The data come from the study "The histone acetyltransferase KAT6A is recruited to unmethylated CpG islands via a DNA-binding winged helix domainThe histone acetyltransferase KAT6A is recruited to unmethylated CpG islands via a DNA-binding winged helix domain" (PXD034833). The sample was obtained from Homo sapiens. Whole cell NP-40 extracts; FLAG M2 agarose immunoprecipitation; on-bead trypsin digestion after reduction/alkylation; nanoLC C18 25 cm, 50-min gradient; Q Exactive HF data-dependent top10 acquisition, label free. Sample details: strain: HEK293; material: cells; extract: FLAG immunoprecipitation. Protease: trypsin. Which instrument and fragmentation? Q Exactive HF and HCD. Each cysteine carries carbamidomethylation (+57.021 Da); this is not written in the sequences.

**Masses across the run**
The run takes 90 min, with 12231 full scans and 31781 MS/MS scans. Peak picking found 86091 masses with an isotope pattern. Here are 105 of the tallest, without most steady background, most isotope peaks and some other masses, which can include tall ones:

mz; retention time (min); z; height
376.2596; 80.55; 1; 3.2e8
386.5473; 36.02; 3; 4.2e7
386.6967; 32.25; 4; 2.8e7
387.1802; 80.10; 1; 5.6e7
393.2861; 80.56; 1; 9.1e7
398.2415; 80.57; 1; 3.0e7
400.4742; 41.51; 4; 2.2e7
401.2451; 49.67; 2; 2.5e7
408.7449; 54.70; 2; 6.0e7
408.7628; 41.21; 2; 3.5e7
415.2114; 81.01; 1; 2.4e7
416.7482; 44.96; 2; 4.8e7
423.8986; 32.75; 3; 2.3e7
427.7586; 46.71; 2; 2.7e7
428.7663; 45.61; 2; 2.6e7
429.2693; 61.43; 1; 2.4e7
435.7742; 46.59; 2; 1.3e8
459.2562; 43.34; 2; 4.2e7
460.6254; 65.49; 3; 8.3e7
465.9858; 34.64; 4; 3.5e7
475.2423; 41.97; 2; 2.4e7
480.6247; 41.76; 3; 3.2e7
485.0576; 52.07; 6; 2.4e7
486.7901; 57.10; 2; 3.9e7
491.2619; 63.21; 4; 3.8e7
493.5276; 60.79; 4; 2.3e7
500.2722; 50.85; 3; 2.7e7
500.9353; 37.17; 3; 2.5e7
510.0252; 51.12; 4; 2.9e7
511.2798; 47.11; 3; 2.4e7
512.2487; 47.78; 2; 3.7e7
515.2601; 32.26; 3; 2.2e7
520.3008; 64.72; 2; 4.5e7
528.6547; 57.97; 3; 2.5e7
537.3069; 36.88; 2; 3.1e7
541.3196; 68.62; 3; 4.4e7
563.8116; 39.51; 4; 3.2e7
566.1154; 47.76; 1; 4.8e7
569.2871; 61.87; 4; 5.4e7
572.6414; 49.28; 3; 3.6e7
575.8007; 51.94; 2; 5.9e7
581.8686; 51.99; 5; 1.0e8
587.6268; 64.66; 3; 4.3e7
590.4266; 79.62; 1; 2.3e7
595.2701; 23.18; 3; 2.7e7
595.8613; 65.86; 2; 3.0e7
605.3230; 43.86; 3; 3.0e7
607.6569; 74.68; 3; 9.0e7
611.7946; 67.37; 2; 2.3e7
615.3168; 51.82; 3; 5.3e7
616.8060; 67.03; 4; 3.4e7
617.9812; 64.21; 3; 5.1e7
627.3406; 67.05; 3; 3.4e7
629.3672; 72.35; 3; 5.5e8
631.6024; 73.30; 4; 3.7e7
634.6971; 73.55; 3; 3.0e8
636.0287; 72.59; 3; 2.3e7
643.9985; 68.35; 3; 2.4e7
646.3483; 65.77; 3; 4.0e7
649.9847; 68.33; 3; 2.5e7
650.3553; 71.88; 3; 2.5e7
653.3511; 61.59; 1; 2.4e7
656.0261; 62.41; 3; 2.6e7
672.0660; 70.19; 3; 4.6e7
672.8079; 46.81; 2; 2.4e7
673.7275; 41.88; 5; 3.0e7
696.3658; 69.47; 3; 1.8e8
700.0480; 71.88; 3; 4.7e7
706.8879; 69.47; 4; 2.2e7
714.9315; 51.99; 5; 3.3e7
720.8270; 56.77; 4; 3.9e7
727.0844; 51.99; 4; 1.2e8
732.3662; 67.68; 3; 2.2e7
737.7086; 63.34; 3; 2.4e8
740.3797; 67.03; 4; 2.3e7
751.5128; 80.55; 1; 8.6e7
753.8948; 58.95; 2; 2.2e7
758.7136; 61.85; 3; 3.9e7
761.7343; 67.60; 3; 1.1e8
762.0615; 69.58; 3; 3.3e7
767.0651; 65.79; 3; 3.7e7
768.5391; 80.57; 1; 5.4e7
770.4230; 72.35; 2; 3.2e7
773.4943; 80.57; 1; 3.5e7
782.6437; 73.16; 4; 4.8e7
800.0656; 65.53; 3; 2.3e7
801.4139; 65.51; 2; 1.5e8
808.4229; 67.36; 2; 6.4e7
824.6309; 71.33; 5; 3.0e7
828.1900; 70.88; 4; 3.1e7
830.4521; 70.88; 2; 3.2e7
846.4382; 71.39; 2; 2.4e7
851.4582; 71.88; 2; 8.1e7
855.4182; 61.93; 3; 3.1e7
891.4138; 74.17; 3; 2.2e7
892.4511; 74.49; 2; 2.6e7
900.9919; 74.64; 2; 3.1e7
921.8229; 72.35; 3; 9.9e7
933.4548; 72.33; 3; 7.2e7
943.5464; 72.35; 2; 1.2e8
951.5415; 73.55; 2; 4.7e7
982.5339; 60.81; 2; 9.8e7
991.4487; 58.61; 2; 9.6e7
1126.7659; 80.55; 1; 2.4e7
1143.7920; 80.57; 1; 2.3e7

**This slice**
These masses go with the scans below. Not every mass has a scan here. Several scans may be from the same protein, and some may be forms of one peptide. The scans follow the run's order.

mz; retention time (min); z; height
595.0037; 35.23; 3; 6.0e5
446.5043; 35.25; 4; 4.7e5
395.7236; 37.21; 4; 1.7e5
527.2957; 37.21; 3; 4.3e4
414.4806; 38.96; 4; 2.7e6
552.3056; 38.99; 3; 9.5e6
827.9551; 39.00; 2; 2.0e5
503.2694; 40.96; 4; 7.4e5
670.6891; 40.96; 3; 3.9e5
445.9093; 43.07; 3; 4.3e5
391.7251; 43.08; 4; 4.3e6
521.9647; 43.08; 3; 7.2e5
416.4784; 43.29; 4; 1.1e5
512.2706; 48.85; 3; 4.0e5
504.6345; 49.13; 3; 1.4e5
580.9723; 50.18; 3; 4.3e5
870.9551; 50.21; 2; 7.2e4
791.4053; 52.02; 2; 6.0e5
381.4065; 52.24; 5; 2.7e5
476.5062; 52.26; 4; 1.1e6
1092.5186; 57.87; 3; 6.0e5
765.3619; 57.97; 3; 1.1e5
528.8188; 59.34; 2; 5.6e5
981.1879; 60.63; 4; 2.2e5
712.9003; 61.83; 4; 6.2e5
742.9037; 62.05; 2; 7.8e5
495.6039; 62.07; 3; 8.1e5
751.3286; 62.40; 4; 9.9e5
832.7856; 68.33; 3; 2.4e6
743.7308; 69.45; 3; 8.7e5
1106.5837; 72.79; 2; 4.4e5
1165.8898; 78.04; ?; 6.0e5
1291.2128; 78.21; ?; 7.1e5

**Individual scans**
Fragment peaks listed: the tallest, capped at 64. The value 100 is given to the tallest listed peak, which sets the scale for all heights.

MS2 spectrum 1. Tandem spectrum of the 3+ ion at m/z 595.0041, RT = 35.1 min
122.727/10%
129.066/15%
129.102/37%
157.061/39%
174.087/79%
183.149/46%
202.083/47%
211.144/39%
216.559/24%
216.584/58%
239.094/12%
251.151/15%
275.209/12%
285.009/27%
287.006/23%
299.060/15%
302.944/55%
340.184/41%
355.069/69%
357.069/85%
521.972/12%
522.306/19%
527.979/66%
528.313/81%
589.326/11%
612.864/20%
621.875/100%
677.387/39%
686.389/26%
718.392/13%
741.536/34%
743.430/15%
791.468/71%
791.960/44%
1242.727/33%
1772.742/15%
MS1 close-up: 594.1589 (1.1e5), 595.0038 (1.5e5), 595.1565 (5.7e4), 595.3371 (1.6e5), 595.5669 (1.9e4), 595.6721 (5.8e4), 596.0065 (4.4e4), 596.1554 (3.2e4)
Ranked matches: {"NSPLEPDTSTPLKKKK": 0.90}
Labelled peaks: 129.102 [y1-H2O], 174.087 [a2], 202.083 [b2], 275.209 [y2], 340.184 [int. PLE], 527.979 [y14³⁺], 528.313 [y14³⁺+i], 589.326 [precursor-NH3³⁺], 612.864 [y11-H2O²⁺], 621.875 [y11²⁺], 677.387 [y12-H2O²⁺], 741.536 [y6], 791.468 [y14²⁺]

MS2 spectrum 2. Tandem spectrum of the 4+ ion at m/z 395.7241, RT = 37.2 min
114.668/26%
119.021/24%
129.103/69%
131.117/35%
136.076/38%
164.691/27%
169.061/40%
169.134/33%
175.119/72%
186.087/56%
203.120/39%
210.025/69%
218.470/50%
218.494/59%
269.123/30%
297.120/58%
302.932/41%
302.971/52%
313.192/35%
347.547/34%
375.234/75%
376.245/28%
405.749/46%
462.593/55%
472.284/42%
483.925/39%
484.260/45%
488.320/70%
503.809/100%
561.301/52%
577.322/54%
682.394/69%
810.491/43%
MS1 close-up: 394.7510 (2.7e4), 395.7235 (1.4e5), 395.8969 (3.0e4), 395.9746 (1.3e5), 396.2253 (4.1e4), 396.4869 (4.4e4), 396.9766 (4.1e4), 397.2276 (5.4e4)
Ranked matches: {"LQGQM[Oxidation]PVKGHISIR": 0.99}
Labelled peaks: 175.119 [y1], 313.192 [y5²⁺], 375.234 [y3], 405.749 [y7²⁺], 488.320 [y4], 503.809 [y9²⁺], 577.322 [y10²⁺], 682.394 [y6], 810.491 [y7]

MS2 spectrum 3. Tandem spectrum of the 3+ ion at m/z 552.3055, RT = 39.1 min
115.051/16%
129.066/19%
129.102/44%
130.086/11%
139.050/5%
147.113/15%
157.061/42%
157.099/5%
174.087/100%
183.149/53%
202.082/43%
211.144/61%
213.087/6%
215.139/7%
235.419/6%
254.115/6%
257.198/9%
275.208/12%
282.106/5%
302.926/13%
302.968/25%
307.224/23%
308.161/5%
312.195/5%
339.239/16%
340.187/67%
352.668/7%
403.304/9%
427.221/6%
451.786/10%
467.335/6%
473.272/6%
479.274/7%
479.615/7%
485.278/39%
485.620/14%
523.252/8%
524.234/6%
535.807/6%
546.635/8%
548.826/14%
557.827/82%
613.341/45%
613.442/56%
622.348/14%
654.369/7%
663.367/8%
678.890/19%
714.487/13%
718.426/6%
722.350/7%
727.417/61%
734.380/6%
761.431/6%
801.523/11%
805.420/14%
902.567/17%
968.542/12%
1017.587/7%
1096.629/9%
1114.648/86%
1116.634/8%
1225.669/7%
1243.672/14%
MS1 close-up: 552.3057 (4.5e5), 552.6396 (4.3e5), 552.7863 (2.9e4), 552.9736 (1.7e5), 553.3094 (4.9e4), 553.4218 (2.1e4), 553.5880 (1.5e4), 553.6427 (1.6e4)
Against scan 1, the neutral mass is about 128.10 Da lighter. Recurring here: scan 1's b2 and y2. Shifted by that mass, divided by the ion's charge: scan 1's y6 to 613.442 (y5 here), y11²⁺ to 557.827 (y10²⁺ here), y14²⁺ to 727.417 (y13²⁺ here), y14³⁺ to 485.278 (y13³⁺ here).
Ranked matches: {"NSPLEPDTSTPLKKK": 0.99}
Labelled peaks: 129.102 [y1-H2O], 130.086 [y1-NH3], 147.113 [y1], 174.087 [a2], 183.149 [int. PL-CO], 202.082 [b2], 211.144 [int. PL], 213.087 [int. PD], 257.198 [y2-H2O], 275.208 [y2], 282.106 [b3-NH3], 307.224 [y5²⁺], 339.239 [int. PLK], 340.187 [int. PLE], 403.304 [y3], 427.221 [int. SPLE], 451.786 [y8²⁺], 467.335 [int. PLKK], 485.278 [y13³⁺], 523.252 [b5-H2O], 524.234 [b5-NH3], 546.635 [precursor-NH3³⁺], 548.826 [y10-H2O²⁺], 557.827 [y10²⁺], 613.341 [y11-H2O²⁺], 613.442 [y5], 622.348 [y11²⁺], 678.890 [y12²⁺], 714.487 [y6], 727.417 [y13²⁺], 801.523 [y7], 902.567 [y8], 1017.587 [y9], 1096.629 [y10-H2O], 1114.648 [y10], 1225.669 [y11-H2O]

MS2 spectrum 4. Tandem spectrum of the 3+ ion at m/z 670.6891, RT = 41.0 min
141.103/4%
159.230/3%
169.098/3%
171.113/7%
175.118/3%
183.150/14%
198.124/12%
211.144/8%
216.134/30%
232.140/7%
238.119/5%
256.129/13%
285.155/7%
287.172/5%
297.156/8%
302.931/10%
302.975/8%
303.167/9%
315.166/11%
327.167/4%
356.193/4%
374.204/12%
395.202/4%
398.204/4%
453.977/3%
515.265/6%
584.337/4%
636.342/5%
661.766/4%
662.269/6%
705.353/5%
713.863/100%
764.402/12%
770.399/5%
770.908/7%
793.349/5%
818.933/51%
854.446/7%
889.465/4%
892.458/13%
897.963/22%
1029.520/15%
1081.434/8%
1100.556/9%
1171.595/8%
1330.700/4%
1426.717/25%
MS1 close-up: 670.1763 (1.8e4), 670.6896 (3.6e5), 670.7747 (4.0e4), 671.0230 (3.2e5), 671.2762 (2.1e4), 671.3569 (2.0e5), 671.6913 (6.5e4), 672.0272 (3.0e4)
Ranked matches: {"SKSAPLPSAAAHQQQLYGR": 0.99}
Labelled peaks: 141.103 [int. AP-CO], 169.098 [int. AP], 175.118 [y1], 183.150 [int. PL-CO], 198.124 [b2-H2O], 211.144 [int. PL], 216.134 [b2], 232.140 [y2], 238.119 [int. SAP-H2O], 256.129 [int. SAP], 285.155 [b3-H2O], 287.172 [int. KSA], 303.167 [b3], 327.167 [int. PSAA], 356.193 [b4-H2O], 374.204 [b4], 395.202 [y3], 398.204 [int. PSAAA], 515.265 [y8²⁺], 584.337 [b6], 636.342 [y5], 705.353 [y13-NH3²⁺], 713.863 [y13²⁺], 764.402 [y6], 770.399 [y14²⁺], 818.933 [y15²⁺], 854.446 [y16²⁺], 892.458 [y7], 897.963 [y17²⁺], 1029.520 [y8], 1100.556 [y9], 1171.595 [y10], 1426.717 [y13]

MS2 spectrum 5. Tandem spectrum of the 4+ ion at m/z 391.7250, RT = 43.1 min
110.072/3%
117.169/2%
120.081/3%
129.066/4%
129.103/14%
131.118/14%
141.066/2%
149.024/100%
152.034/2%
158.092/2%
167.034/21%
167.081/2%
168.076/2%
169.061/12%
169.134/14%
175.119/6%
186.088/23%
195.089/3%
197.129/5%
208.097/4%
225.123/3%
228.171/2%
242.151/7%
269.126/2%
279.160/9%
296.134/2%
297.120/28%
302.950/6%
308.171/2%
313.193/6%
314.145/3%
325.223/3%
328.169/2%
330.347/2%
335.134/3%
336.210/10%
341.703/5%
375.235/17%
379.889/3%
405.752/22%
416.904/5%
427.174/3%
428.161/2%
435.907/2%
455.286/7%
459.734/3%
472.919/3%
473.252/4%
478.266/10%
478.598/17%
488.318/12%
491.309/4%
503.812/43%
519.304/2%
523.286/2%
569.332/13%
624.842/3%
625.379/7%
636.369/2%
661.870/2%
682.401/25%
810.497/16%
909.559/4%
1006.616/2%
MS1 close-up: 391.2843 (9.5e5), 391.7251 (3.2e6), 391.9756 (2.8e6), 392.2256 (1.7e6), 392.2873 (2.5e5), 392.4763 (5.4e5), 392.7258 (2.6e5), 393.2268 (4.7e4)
Against scan 2, this peptide measures about 16.00 Da lighter. The peaks in common include that scan's y1, y3, y4, y5²⁺, y6, y7, y7²⁺ and y9²⁺. Shifted by that mass, divided by the ion's charge: that scan's y10²⁺ to 569.332.
Ranked matches: {"LQGQMPVKGHISIR": 0.99}
Labelled peaks: 110.072 [immonium H], 158.092 [y1-NH3], 175.119 [y1], 225.123 [b2-NH3], 242.151 [b2], 308.171 [int. GHI], 313.193 [y5²⁺], 314.145 [int. QGQ], 325.223 [int. PVK], 328.169 [int. MPV], 336.210 [y9³⁺], 341.703 [y6²⁺], 375.235 [y3], 379.889 [y10³⁺], 405.752 [y7²⁺], 455.286 [y8²⁺], 488.318 [y4], 503.812 [y9²⁺], 519.304 [int. PVKGH], 569.332 [y10²⁺], 624.842 [y11-NH3²⁺], 625.379 [y5], 661.870 [y12²⁺], 682.401 [y6], 810.497 [y7], 909.559 [y8], 1006.616 [y9]

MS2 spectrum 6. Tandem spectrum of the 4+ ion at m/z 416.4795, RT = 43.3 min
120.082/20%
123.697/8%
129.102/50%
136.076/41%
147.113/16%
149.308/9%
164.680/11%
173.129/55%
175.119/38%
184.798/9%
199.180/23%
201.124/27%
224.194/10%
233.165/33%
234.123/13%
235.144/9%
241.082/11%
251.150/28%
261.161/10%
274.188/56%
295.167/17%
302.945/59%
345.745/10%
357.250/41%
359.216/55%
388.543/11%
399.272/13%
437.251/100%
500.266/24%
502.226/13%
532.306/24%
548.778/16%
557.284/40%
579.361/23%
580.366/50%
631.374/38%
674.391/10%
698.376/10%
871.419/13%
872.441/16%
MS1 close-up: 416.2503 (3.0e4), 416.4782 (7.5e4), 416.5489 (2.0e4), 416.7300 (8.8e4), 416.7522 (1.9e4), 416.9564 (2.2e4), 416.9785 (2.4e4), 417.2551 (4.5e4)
Ranked matches: {"KNSLRVEGDNIYVR": 0.90}
Labelled peaks: 136.076 [immonium Y], 175.119 [y1], 274.188 [y2], 437.251 [y3], 500.266 [b9²⁺], 548.778 [b10-NH3²⁺], 557.284 [b10²⁺]

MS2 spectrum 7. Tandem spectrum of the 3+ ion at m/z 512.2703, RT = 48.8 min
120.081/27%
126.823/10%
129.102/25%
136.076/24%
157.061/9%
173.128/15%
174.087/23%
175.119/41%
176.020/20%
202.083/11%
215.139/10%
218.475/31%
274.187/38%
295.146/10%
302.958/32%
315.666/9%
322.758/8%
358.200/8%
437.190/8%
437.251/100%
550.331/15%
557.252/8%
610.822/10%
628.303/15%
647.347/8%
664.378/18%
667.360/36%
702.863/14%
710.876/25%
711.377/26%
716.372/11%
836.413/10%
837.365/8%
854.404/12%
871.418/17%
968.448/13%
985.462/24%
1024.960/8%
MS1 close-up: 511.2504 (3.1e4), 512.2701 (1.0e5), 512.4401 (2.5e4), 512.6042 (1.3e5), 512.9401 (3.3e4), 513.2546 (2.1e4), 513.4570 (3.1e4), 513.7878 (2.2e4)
Compared with scan 6, the neutral mass is about 128.10 Da lighter. Shared peaks include that scan's y1, y2 and y3.
Ranked matches: {"NSLRVEGDNIYVR": 0.99}
Labelled peaks: 136.076 [immonium Y], 174.087 [a2], 175.119 [y1], 202.083 [b2], 274.187 [y2], 437.251 [y3], 550.331 [y4], 610.822 [y10²⁺], 647.347 [y5-NH3], 664.378 [y5], 667.360 [y11²⁺], 710.876 [y12²⁺], 711.377 [y12²⁺+i], 836.413 [y7], 854.404 [b8-NH3], 871.418 [b8], 968.448 [b9-NH3], 985.462 [b9]

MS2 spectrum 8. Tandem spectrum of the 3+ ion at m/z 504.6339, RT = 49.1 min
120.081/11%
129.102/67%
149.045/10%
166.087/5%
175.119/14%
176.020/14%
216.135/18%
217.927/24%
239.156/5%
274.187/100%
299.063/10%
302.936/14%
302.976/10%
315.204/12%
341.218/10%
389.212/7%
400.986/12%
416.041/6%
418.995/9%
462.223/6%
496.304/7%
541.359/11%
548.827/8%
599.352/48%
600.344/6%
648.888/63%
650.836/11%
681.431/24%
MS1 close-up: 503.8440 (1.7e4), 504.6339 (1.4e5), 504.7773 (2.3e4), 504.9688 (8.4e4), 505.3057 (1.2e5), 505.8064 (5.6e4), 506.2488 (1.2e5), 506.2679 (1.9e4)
Ranked matches: {"SKVTEEIAIPLRR": 0.90}
Labelled peaks: 175.119 [y1], 216.135 [b2], 315.204 [b3], 541.359 [y4], 548.827 [y9²⁺], 599.352 [y10²⁺], 648.888 [y11²⁺]

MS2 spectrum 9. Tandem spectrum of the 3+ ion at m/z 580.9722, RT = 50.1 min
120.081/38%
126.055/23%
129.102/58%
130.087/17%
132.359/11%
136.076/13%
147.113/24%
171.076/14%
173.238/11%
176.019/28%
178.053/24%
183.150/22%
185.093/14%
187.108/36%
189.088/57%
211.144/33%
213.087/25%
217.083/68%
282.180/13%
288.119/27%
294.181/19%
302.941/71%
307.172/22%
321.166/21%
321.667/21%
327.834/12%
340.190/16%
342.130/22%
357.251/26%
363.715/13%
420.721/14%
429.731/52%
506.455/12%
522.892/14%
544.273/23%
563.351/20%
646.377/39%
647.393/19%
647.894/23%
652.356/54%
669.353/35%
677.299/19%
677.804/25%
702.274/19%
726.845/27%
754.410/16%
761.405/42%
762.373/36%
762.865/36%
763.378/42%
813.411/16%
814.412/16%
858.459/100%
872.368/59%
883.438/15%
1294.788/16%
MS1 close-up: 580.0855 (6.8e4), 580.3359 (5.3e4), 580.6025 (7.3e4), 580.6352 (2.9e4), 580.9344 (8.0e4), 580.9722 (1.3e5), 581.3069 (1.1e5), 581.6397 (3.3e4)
Ranked matches: {"DVKNSPLEPDTSTPLK": 0.99}
Labelled peaks: 129.102 [y1-H2O], 130.087 [y1-NH3], 147.113 [y1], 187.108 [a2], 321.166 [b6²⁺], 342.130 [int. EPD], 357.251 [y3], 429.731 [y8²⁺], 544.273 [b5], 646.377 [y6], 754.410 [b7], 761.405 [y7], 858.459 [y8]

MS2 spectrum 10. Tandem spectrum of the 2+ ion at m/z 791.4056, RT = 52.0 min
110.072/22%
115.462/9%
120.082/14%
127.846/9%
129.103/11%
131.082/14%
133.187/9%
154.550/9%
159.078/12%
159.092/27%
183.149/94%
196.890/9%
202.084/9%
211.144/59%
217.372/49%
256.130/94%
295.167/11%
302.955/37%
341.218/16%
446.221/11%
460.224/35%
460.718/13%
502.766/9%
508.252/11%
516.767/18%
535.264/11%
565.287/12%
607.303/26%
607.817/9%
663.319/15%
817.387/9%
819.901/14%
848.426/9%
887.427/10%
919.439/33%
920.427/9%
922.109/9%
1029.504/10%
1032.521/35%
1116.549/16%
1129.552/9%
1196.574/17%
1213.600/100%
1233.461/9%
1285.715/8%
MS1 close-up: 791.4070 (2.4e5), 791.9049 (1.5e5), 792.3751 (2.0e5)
Ranked matches: {"SAPLPSAAAHQQQLY": 0.99}
Labelled peaks: 110.072 [immonium H], 131.082 [a2], 159.078 [b2], 256.130 [b3], 295.167 [y2], 535.264 [int. PSAAAH], 607.303 [y11²⁺], 887.427 [y7], 1029.504 [y9], 1116.549 [y10], 1196.574 [y11-NH3], 1213.600 [y11]

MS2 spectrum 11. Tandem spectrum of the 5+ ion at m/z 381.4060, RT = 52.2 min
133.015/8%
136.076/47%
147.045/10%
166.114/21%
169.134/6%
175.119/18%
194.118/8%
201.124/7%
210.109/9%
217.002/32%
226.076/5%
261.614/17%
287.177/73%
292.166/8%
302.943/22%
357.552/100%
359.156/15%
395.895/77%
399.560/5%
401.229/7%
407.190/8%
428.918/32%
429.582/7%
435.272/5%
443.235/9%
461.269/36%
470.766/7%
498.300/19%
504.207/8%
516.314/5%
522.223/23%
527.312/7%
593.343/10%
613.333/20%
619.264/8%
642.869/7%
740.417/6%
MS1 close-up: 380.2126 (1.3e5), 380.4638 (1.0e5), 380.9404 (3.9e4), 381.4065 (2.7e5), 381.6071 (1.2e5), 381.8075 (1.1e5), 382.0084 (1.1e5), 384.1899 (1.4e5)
Ranked matches: {"YKDDPVDLRLDIERR": 0.99}
Labelled peaks: 136.076 [immonium Y], 166.114 [y2²⁺], 175.119 [y1], 261.614 [b4²⁺], 287.177 [y4²⁺], 292.166 [b2], 357.552 [y8³⁺], 359.156 [int. KDD], 395.895 [y9³⁺], 401.229 [y6²⁺], 407.190 [b3], 428.918 [y10³⁺], 443.235 [y3-NH3], 461.269 [y11³⁺], 470.766 [y7-NH3²⁺], 498.300 [int. DLRL], 504.207 [b4-H2O], 522.223 [b4], 527.312 [y8-NH3²⁺], 593.343 [y9²⁺], 619.264 [b5], 642.869 [y10²⁺]

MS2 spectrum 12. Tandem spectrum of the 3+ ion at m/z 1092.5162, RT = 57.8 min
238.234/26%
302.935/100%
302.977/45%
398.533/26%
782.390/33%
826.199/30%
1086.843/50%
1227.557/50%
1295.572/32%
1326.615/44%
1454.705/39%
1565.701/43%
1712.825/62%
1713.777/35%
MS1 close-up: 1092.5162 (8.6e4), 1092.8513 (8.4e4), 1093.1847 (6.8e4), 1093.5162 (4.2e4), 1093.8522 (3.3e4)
Ranked matches: {"ELEEQPTREDVKEEPGVQESFLDANMQK": 0.60, "none of these": 0.40}
Labelled peaks: 782.390 [y14²⁺], 1086.843 [precursor-NH3³⁺], 1227.557 [b10], 1326.615 [b11], 1454.705 [b12], 1712.825 [b14]

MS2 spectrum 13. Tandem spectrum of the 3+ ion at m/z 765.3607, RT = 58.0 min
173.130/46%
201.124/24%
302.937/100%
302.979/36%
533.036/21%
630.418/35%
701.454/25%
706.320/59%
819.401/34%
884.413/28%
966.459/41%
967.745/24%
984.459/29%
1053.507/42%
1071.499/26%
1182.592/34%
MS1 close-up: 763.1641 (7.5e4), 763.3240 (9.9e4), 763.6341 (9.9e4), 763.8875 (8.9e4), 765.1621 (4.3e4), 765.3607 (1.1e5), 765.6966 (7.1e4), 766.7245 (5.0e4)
Ranked matches: {"EDVKEEPGVQESFLDANMQK isolated at M+1": 0.90}
Labelled peaks: 706.320 [y6], 819.401 [y7], 884.413 [b8], 966.459 [y8], 1053.507 [y9]

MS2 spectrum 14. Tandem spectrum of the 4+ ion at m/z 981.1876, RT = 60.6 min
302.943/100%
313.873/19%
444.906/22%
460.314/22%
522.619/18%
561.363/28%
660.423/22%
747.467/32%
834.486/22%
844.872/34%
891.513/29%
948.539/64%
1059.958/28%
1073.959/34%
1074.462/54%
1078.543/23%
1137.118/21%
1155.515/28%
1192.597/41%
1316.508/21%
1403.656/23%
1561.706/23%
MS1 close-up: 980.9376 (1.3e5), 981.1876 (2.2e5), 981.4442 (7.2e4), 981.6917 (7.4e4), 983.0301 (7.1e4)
Ranked matches: {"LAESSKQDRENEEGDTGNWYSSDEDEGGSSVTSILK isolated at M+2": 0.85, "none of these": 0.15}
Labelled peaks: 460.314 [y4], 561.363 [y5], 660.423 [y6], 747.467 [y7], 834.486 [y8], 844.872 [b15²⁺], 891.513 [y9], 948.539 [y10], 1073.959 [b19²⁺], 1074.462 [b19²⁺+i], 1155.515 [b20²⁺], 1192.597 [y12]

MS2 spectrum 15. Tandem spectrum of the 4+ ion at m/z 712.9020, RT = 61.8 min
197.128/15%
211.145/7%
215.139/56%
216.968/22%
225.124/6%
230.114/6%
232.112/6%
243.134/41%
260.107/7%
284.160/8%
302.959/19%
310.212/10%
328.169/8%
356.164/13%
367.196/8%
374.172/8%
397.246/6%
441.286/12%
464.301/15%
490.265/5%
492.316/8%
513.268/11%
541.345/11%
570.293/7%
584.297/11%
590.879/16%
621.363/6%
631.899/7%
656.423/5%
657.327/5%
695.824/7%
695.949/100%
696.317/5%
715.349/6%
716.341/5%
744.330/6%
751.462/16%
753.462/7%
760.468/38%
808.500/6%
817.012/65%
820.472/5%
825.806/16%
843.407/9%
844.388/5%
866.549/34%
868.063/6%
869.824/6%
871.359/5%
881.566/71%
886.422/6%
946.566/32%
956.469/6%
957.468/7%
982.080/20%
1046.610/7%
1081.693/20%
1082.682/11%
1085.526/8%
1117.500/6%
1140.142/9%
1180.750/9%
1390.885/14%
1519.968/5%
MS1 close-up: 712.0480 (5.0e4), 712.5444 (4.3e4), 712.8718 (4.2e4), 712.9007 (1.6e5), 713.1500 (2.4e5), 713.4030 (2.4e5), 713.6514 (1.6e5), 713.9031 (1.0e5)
Ranked matches: {"EIMPVSTQACVIEPIVSIPKAGRKPK": 0.99}
Labelled peaks: 197.128 [int. PV], 211.145 [int. PI], 215.139 [a2], 225.124 [b2-H2O], 230.114 [int. TQ], 232.112 [int. CV-CO], 243.134 [b2], 260.107 [int. CV], 284.160 [int. PVS], 310.212 [int. PIV], 328.169 [int. MPV], 356.164 [b3-H2O], 374.172 [b3], 397.246 [int. PIVS], 441.286 [y8²⁺], 464.301 [y13³⁺], 513.268 [int. PVSTQ], 541.345 [y10²⁺], 570.293 [b5], 590.879 [y11²⁺], 656.423 [y6], 657.327 [b6], 695.949 [y13²⁺], 751.462 [y14-H2O²⁺], 760.468 [y14²⁺], 808.500 [y15-NH3²⁺], 817.012 [y15²⁺], 825.806 [y23³⁺], 866.549 [y16²⁺], 881.566 [y8], 886.422 [b8], 946.566 [y17²⁺], 957.468 [b9], 982.080 [y18²⁺], 1081.693 [y10], 1117.500 [b10], 1140.142 [y21²⁺], 1180.750 [y11], 1390.885 [y13]

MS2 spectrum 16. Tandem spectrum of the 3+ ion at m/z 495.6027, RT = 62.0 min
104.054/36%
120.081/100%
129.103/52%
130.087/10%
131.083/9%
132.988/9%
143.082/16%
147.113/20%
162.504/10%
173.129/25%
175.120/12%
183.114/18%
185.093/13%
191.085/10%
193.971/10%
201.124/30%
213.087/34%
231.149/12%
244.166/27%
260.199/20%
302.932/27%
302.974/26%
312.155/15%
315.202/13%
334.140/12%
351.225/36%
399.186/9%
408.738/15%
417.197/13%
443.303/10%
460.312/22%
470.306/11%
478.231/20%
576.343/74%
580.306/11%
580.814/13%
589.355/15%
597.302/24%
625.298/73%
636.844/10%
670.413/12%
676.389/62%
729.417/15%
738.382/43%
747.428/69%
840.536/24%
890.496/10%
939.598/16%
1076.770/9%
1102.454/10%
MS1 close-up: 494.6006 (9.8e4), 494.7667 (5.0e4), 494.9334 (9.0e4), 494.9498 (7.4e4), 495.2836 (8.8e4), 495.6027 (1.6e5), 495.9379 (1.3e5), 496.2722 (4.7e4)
Ranked matches: {"KYDAFLASESLIK": 0.99}
Labelled peaks: 120.081 [immonium F], 129.103 [y1-H2O], 130.087 [y1-NH3], 147.113 [y1], 260.199 [y2], 334.140 [int. DAF], 417.197 [int. SESL], 460.312 [y4], 478.231 [b4], 589.355 [y5], 597.302 [a5], 625.298 [b5], 676.389 [y6], 729.417 [y7-H2O], 738.382 [b6], 747.428 [y7]

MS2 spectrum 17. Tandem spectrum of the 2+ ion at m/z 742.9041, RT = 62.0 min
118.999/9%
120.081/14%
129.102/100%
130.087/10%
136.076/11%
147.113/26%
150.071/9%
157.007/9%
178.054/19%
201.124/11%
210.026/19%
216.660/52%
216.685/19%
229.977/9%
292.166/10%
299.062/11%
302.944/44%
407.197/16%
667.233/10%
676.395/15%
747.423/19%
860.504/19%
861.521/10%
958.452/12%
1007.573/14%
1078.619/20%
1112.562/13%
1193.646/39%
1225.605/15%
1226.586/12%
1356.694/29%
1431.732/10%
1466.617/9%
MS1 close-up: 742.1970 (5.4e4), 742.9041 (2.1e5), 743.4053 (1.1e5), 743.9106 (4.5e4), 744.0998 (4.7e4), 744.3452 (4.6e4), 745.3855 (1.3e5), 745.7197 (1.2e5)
Same neutral mass as scan 16, in a different charge state and at about the same time. The peaks in common include scan 16's y1, y6 and y7.
Ranked matches: {"KYDAFLASESLIK": 0.99}
Labelled peaks: 120.081 [immonium F], 129.102 [y1-H2O], 130.087 [y1-NH3], 136.076 [immonium Y], 147.113 [y1], 292.166 [b2], 407.197 [b3], 676.395 [y6], 747.423 [y7], 860.504 [y8], 1007.573 [y9], 1078.619 [y10], 1193.646 [y11], 1225.605 [b11], 1356.694 [y12]

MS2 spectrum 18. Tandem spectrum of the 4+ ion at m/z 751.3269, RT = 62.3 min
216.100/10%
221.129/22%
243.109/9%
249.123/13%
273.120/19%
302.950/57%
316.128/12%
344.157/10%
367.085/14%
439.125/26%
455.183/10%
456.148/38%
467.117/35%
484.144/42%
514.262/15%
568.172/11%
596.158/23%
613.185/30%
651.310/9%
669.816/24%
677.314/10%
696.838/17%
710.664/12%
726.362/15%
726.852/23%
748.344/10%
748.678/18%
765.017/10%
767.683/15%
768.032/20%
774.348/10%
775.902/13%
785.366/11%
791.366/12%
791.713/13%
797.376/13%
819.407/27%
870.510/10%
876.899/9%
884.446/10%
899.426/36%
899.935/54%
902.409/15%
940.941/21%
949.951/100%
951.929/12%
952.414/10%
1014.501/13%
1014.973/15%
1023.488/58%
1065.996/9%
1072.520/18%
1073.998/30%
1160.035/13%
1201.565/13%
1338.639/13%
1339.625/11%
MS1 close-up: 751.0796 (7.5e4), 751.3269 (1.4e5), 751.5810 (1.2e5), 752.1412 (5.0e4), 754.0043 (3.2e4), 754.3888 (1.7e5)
Ranked matches: no peptide assigned

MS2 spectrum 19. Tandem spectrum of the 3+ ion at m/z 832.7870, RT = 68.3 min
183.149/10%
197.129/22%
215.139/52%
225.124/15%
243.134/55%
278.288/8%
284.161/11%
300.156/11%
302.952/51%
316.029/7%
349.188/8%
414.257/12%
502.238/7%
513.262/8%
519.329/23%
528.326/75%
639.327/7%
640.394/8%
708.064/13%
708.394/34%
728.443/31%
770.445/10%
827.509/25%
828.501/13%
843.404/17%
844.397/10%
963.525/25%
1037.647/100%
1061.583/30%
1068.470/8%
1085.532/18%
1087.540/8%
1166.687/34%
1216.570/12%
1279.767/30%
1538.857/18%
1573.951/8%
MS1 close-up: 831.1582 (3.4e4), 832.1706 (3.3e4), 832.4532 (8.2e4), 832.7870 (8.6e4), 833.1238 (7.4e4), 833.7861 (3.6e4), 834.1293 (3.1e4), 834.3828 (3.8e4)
Ranked matches: {"EIMPVSTQACVIEPIVSIPKAGR isolated at M+1": 0.90}
Labelled peaks: 197.129 [int. PV], 215.139 [a2], 225.124 [b2-H2O], 243.134 [b2], 284.161 [int. PVS], 414.257 [y8²⁺], 513.262 [int. PVSTQ], 519.329 [y10²⁺], 528.326 [y5], 639.327 [b6-H2O], 640.394 [y12²⁺], 708.064 [y20³⁺], 708.394 [y20³⁺+i], 728.443 [y7], 827.509 [y8], 963.525 [y18²⁺], 1037.647 [y10], 1061.583 [y20²⁺], 1166.687 [y11], 1216.570 [b11], 1279.767 [y12], 1538.857 [y14]

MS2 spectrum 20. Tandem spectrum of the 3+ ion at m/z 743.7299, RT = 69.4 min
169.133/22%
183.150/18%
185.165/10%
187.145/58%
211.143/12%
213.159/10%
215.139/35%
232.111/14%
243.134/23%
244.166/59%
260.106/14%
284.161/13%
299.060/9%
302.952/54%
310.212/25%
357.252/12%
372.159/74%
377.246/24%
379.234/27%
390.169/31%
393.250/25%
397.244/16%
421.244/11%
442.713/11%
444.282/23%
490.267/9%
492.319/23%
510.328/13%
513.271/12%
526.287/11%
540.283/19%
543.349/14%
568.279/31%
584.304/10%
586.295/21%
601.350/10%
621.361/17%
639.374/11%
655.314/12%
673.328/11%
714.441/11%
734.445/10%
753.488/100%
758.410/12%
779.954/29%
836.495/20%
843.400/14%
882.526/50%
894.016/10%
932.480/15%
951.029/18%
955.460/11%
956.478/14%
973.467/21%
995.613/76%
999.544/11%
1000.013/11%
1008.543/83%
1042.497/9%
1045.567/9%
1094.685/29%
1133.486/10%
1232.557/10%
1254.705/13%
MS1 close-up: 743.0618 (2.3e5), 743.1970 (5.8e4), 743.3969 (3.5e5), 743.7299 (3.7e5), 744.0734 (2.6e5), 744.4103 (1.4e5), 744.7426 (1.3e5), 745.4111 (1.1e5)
Ranked matches: {"EIM[Oxidation]PVSTQACVIEPIVSIPK isolated at M+2": 0.99}
Labelled peaks: 183.150 [int. PI-CO], 185.165 [int. VI-CO], 211.143 [int. PI], 213.159 [int. VI], 215.139 [a2], 232.111 [int. CV-CO], 243.134 [b2], 244.166 [y2], 260.106 [int. CV], 284.161 [int. PVS], 310.212 [int. PIV], 357.252 [y3], 372.159 [b3-H2O], 377.246 [y7²⁺], 390.169 [b3], 397.244 [int. PIVS], 444.282 [y4], 510.328 [int. PIVSI], 543.349 [y5], 568.279 [b5-H2O], 584.304 [int. PVSTQA], 586.295 [b5], 655.314 [b6-H2O], 673.328 [b6], 753.488 [y7], 882.526 [y8], 955.460 [b9-H2O], 973.467 [b9], 995.613 [y9], 1094.685 [y10], 1133.486 [b10], 1232.557 [b11], 1254.705 [y11]

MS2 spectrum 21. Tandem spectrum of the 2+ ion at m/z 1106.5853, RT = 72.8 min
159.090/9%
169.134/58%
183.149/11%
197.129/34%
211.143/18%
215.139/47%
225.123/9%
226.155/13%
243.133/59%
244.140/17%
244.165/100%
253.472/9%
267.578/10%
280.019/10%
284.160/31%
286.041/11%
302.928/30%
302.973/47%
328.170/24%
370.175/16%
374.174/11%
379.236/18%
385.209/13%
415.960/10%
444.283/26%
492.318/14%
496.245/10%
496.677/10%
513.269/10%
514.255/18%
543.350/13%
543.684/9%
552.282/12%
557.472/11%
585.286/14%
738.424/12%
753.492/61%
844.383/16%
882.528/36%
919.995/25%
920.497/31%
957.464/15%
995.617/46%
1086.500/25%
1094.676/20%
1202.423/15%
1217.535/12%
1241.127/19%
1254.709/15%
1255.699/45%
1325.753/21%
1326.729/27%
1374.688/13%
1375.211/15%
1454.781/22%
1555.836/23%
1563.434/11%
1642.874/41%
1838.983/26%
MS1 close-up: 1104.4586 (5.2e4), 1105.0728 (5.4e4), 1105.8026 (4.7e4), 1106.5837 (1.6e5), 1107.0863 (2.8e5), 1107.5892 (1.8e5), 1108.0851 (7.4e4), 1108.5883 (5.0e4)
Ranked matches: {"EIMPVSTQ[Deamidated]ACVIEPIVSIPK": 0.95}
Labelled peaks: 169.134 [int. PV-CO], 183.149 [int. PI-CO], 197.129 [int. PV], 211.143 [int. PI], 215.139 [a2], 225.123 [b2-H2O], 226.155 [y2-H2O], 243.133 [b2], 244.165 [y2], 284.160 [int. PVS], 328.170 [int. MPV], 374.174 [b3], 385.209 [int. PVST], 444.283 [y4], 543.350 [y5], 552.282 [b5-H2O], 585.286 [int. PVSTQ[Deamidated]A], 753.492 [y7], 882.528 [y8], 919.995 [y17²⁺], 920.497 [y17²⁺+i], 995.617 [y9], 1094.676 [y10], 1217.535 [b11], 1254.709 [y11], 1325.753 [y12], 1454.781 [y13], 1555.836 [y14], 1642.874 [y15], 1838.983 [y17]

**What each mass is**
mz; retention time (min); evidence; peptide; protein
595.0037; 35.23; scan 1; NSPLEPDTSTPLKKKK; KAT6A
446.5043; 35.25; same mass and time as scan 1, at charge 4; NSPLEPDTSTPLKKKK; KAT6A
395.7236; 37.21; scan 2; LQGQM[Oxidation]PVKGHISIR; KAT6A
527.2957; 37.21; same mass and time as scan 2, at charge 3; LQGQM[Oxidation]PVKGHISIR; KAT6A
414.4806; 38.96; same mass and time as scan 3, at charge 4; NSPLEPDTSTPLKKK; KAT6A
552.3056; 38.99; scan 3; NSPLEPDTSTPLKKK; KAT6A
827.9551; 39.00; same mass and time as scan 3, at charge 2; NSPLEPDTSTPLKKK; KAT6A
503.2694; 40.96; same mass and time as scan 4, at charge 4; SKSAPLPSAAAHQQQLYGR; KAT6A
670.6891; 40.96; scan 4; SKSAPLPSAAAHQQQLYGR; KAT6A
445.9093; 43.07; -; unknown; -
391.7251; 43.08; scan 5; LQGQMPVKGHISIR; KAT6A
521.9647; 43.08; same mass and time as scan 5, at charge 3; LQGQMPVKGHISIR; KAT6A
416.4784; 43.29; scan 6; KNSLRVEGDNIYVR; EPB41L2
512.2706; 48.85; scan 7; NSLRVEGDNIYVR; EPB41L2
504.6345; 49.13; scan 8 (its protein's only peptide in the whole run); SKVTEEIAIPLRR; ATAD5 (rests on one peptide)
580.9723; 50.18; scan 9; DVKNSPLEPDTSTPLK; KAT6A
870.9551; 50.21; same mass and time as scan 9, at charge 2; DVKNSPLEPDTSTPLK; KAT6A
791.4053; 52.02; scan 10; SAPLPSAAAHQQQLY; KAT6A
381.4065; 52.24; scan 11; YKDDPVDLRLDIERR; THRAP3
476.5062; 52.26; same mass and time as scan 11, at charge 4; YKDDPVDLRLDIERR; THRAP3
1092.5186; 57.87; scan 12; ELEEQPTREDVKEEPGVQESFLDANMQK (uncertain); KAT6A, if the peptide is right
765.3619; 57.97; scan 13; EDVKEEPGVQESFLDANMQK isolated at M+1; KAT6A
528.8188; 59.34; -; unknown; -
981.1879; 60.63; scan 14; LAESSKQDRENEEGDTGNWYSSDEDEGGSSVTSILK isolated at M+2; ZC3H4
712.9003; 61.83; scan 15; EIMPVSTQACVIEPIVSIPKAGRKPK; KAT6A
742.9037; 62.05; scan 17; KYDAFLASESLIK; RPL10A
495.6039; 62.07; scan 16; KYDAFLASESLIK; RPL10A
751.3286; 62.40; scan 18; unknown; -
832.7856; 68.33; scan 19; EIMPVSTQACVIEPIVSIPKAGR isolated at M+1; KAT6A
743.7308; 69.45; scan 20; EIM[Oxidation]PVSTQACVIEPIVSIPK isolated at M+2; KAT6A
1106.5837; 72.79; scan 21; EIMPVSTQ[Deamidated]ACVIEPIVSIPK; KAT6A
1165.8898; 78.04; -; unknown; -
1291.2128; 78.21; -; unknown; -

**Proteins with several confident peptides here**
- Scans 1, 2, 3, 4, 5, 9, 10, 13, 15, 19, 20 and 21: 10 peptides of Histone acetyltransferase KAT6A (KAT6A, Q92794). These scans cover residues 1132-1150, 1178-1203, 1339-1358 and 1845-1877 of its 2004 residues. Scan 12 may belong here too.
- Scans 6 and 7: 2 peptides of Band 4.1-like protein 2 (EPB41L2, O43491). These scans cover residues 612-625 of its 1005 residues.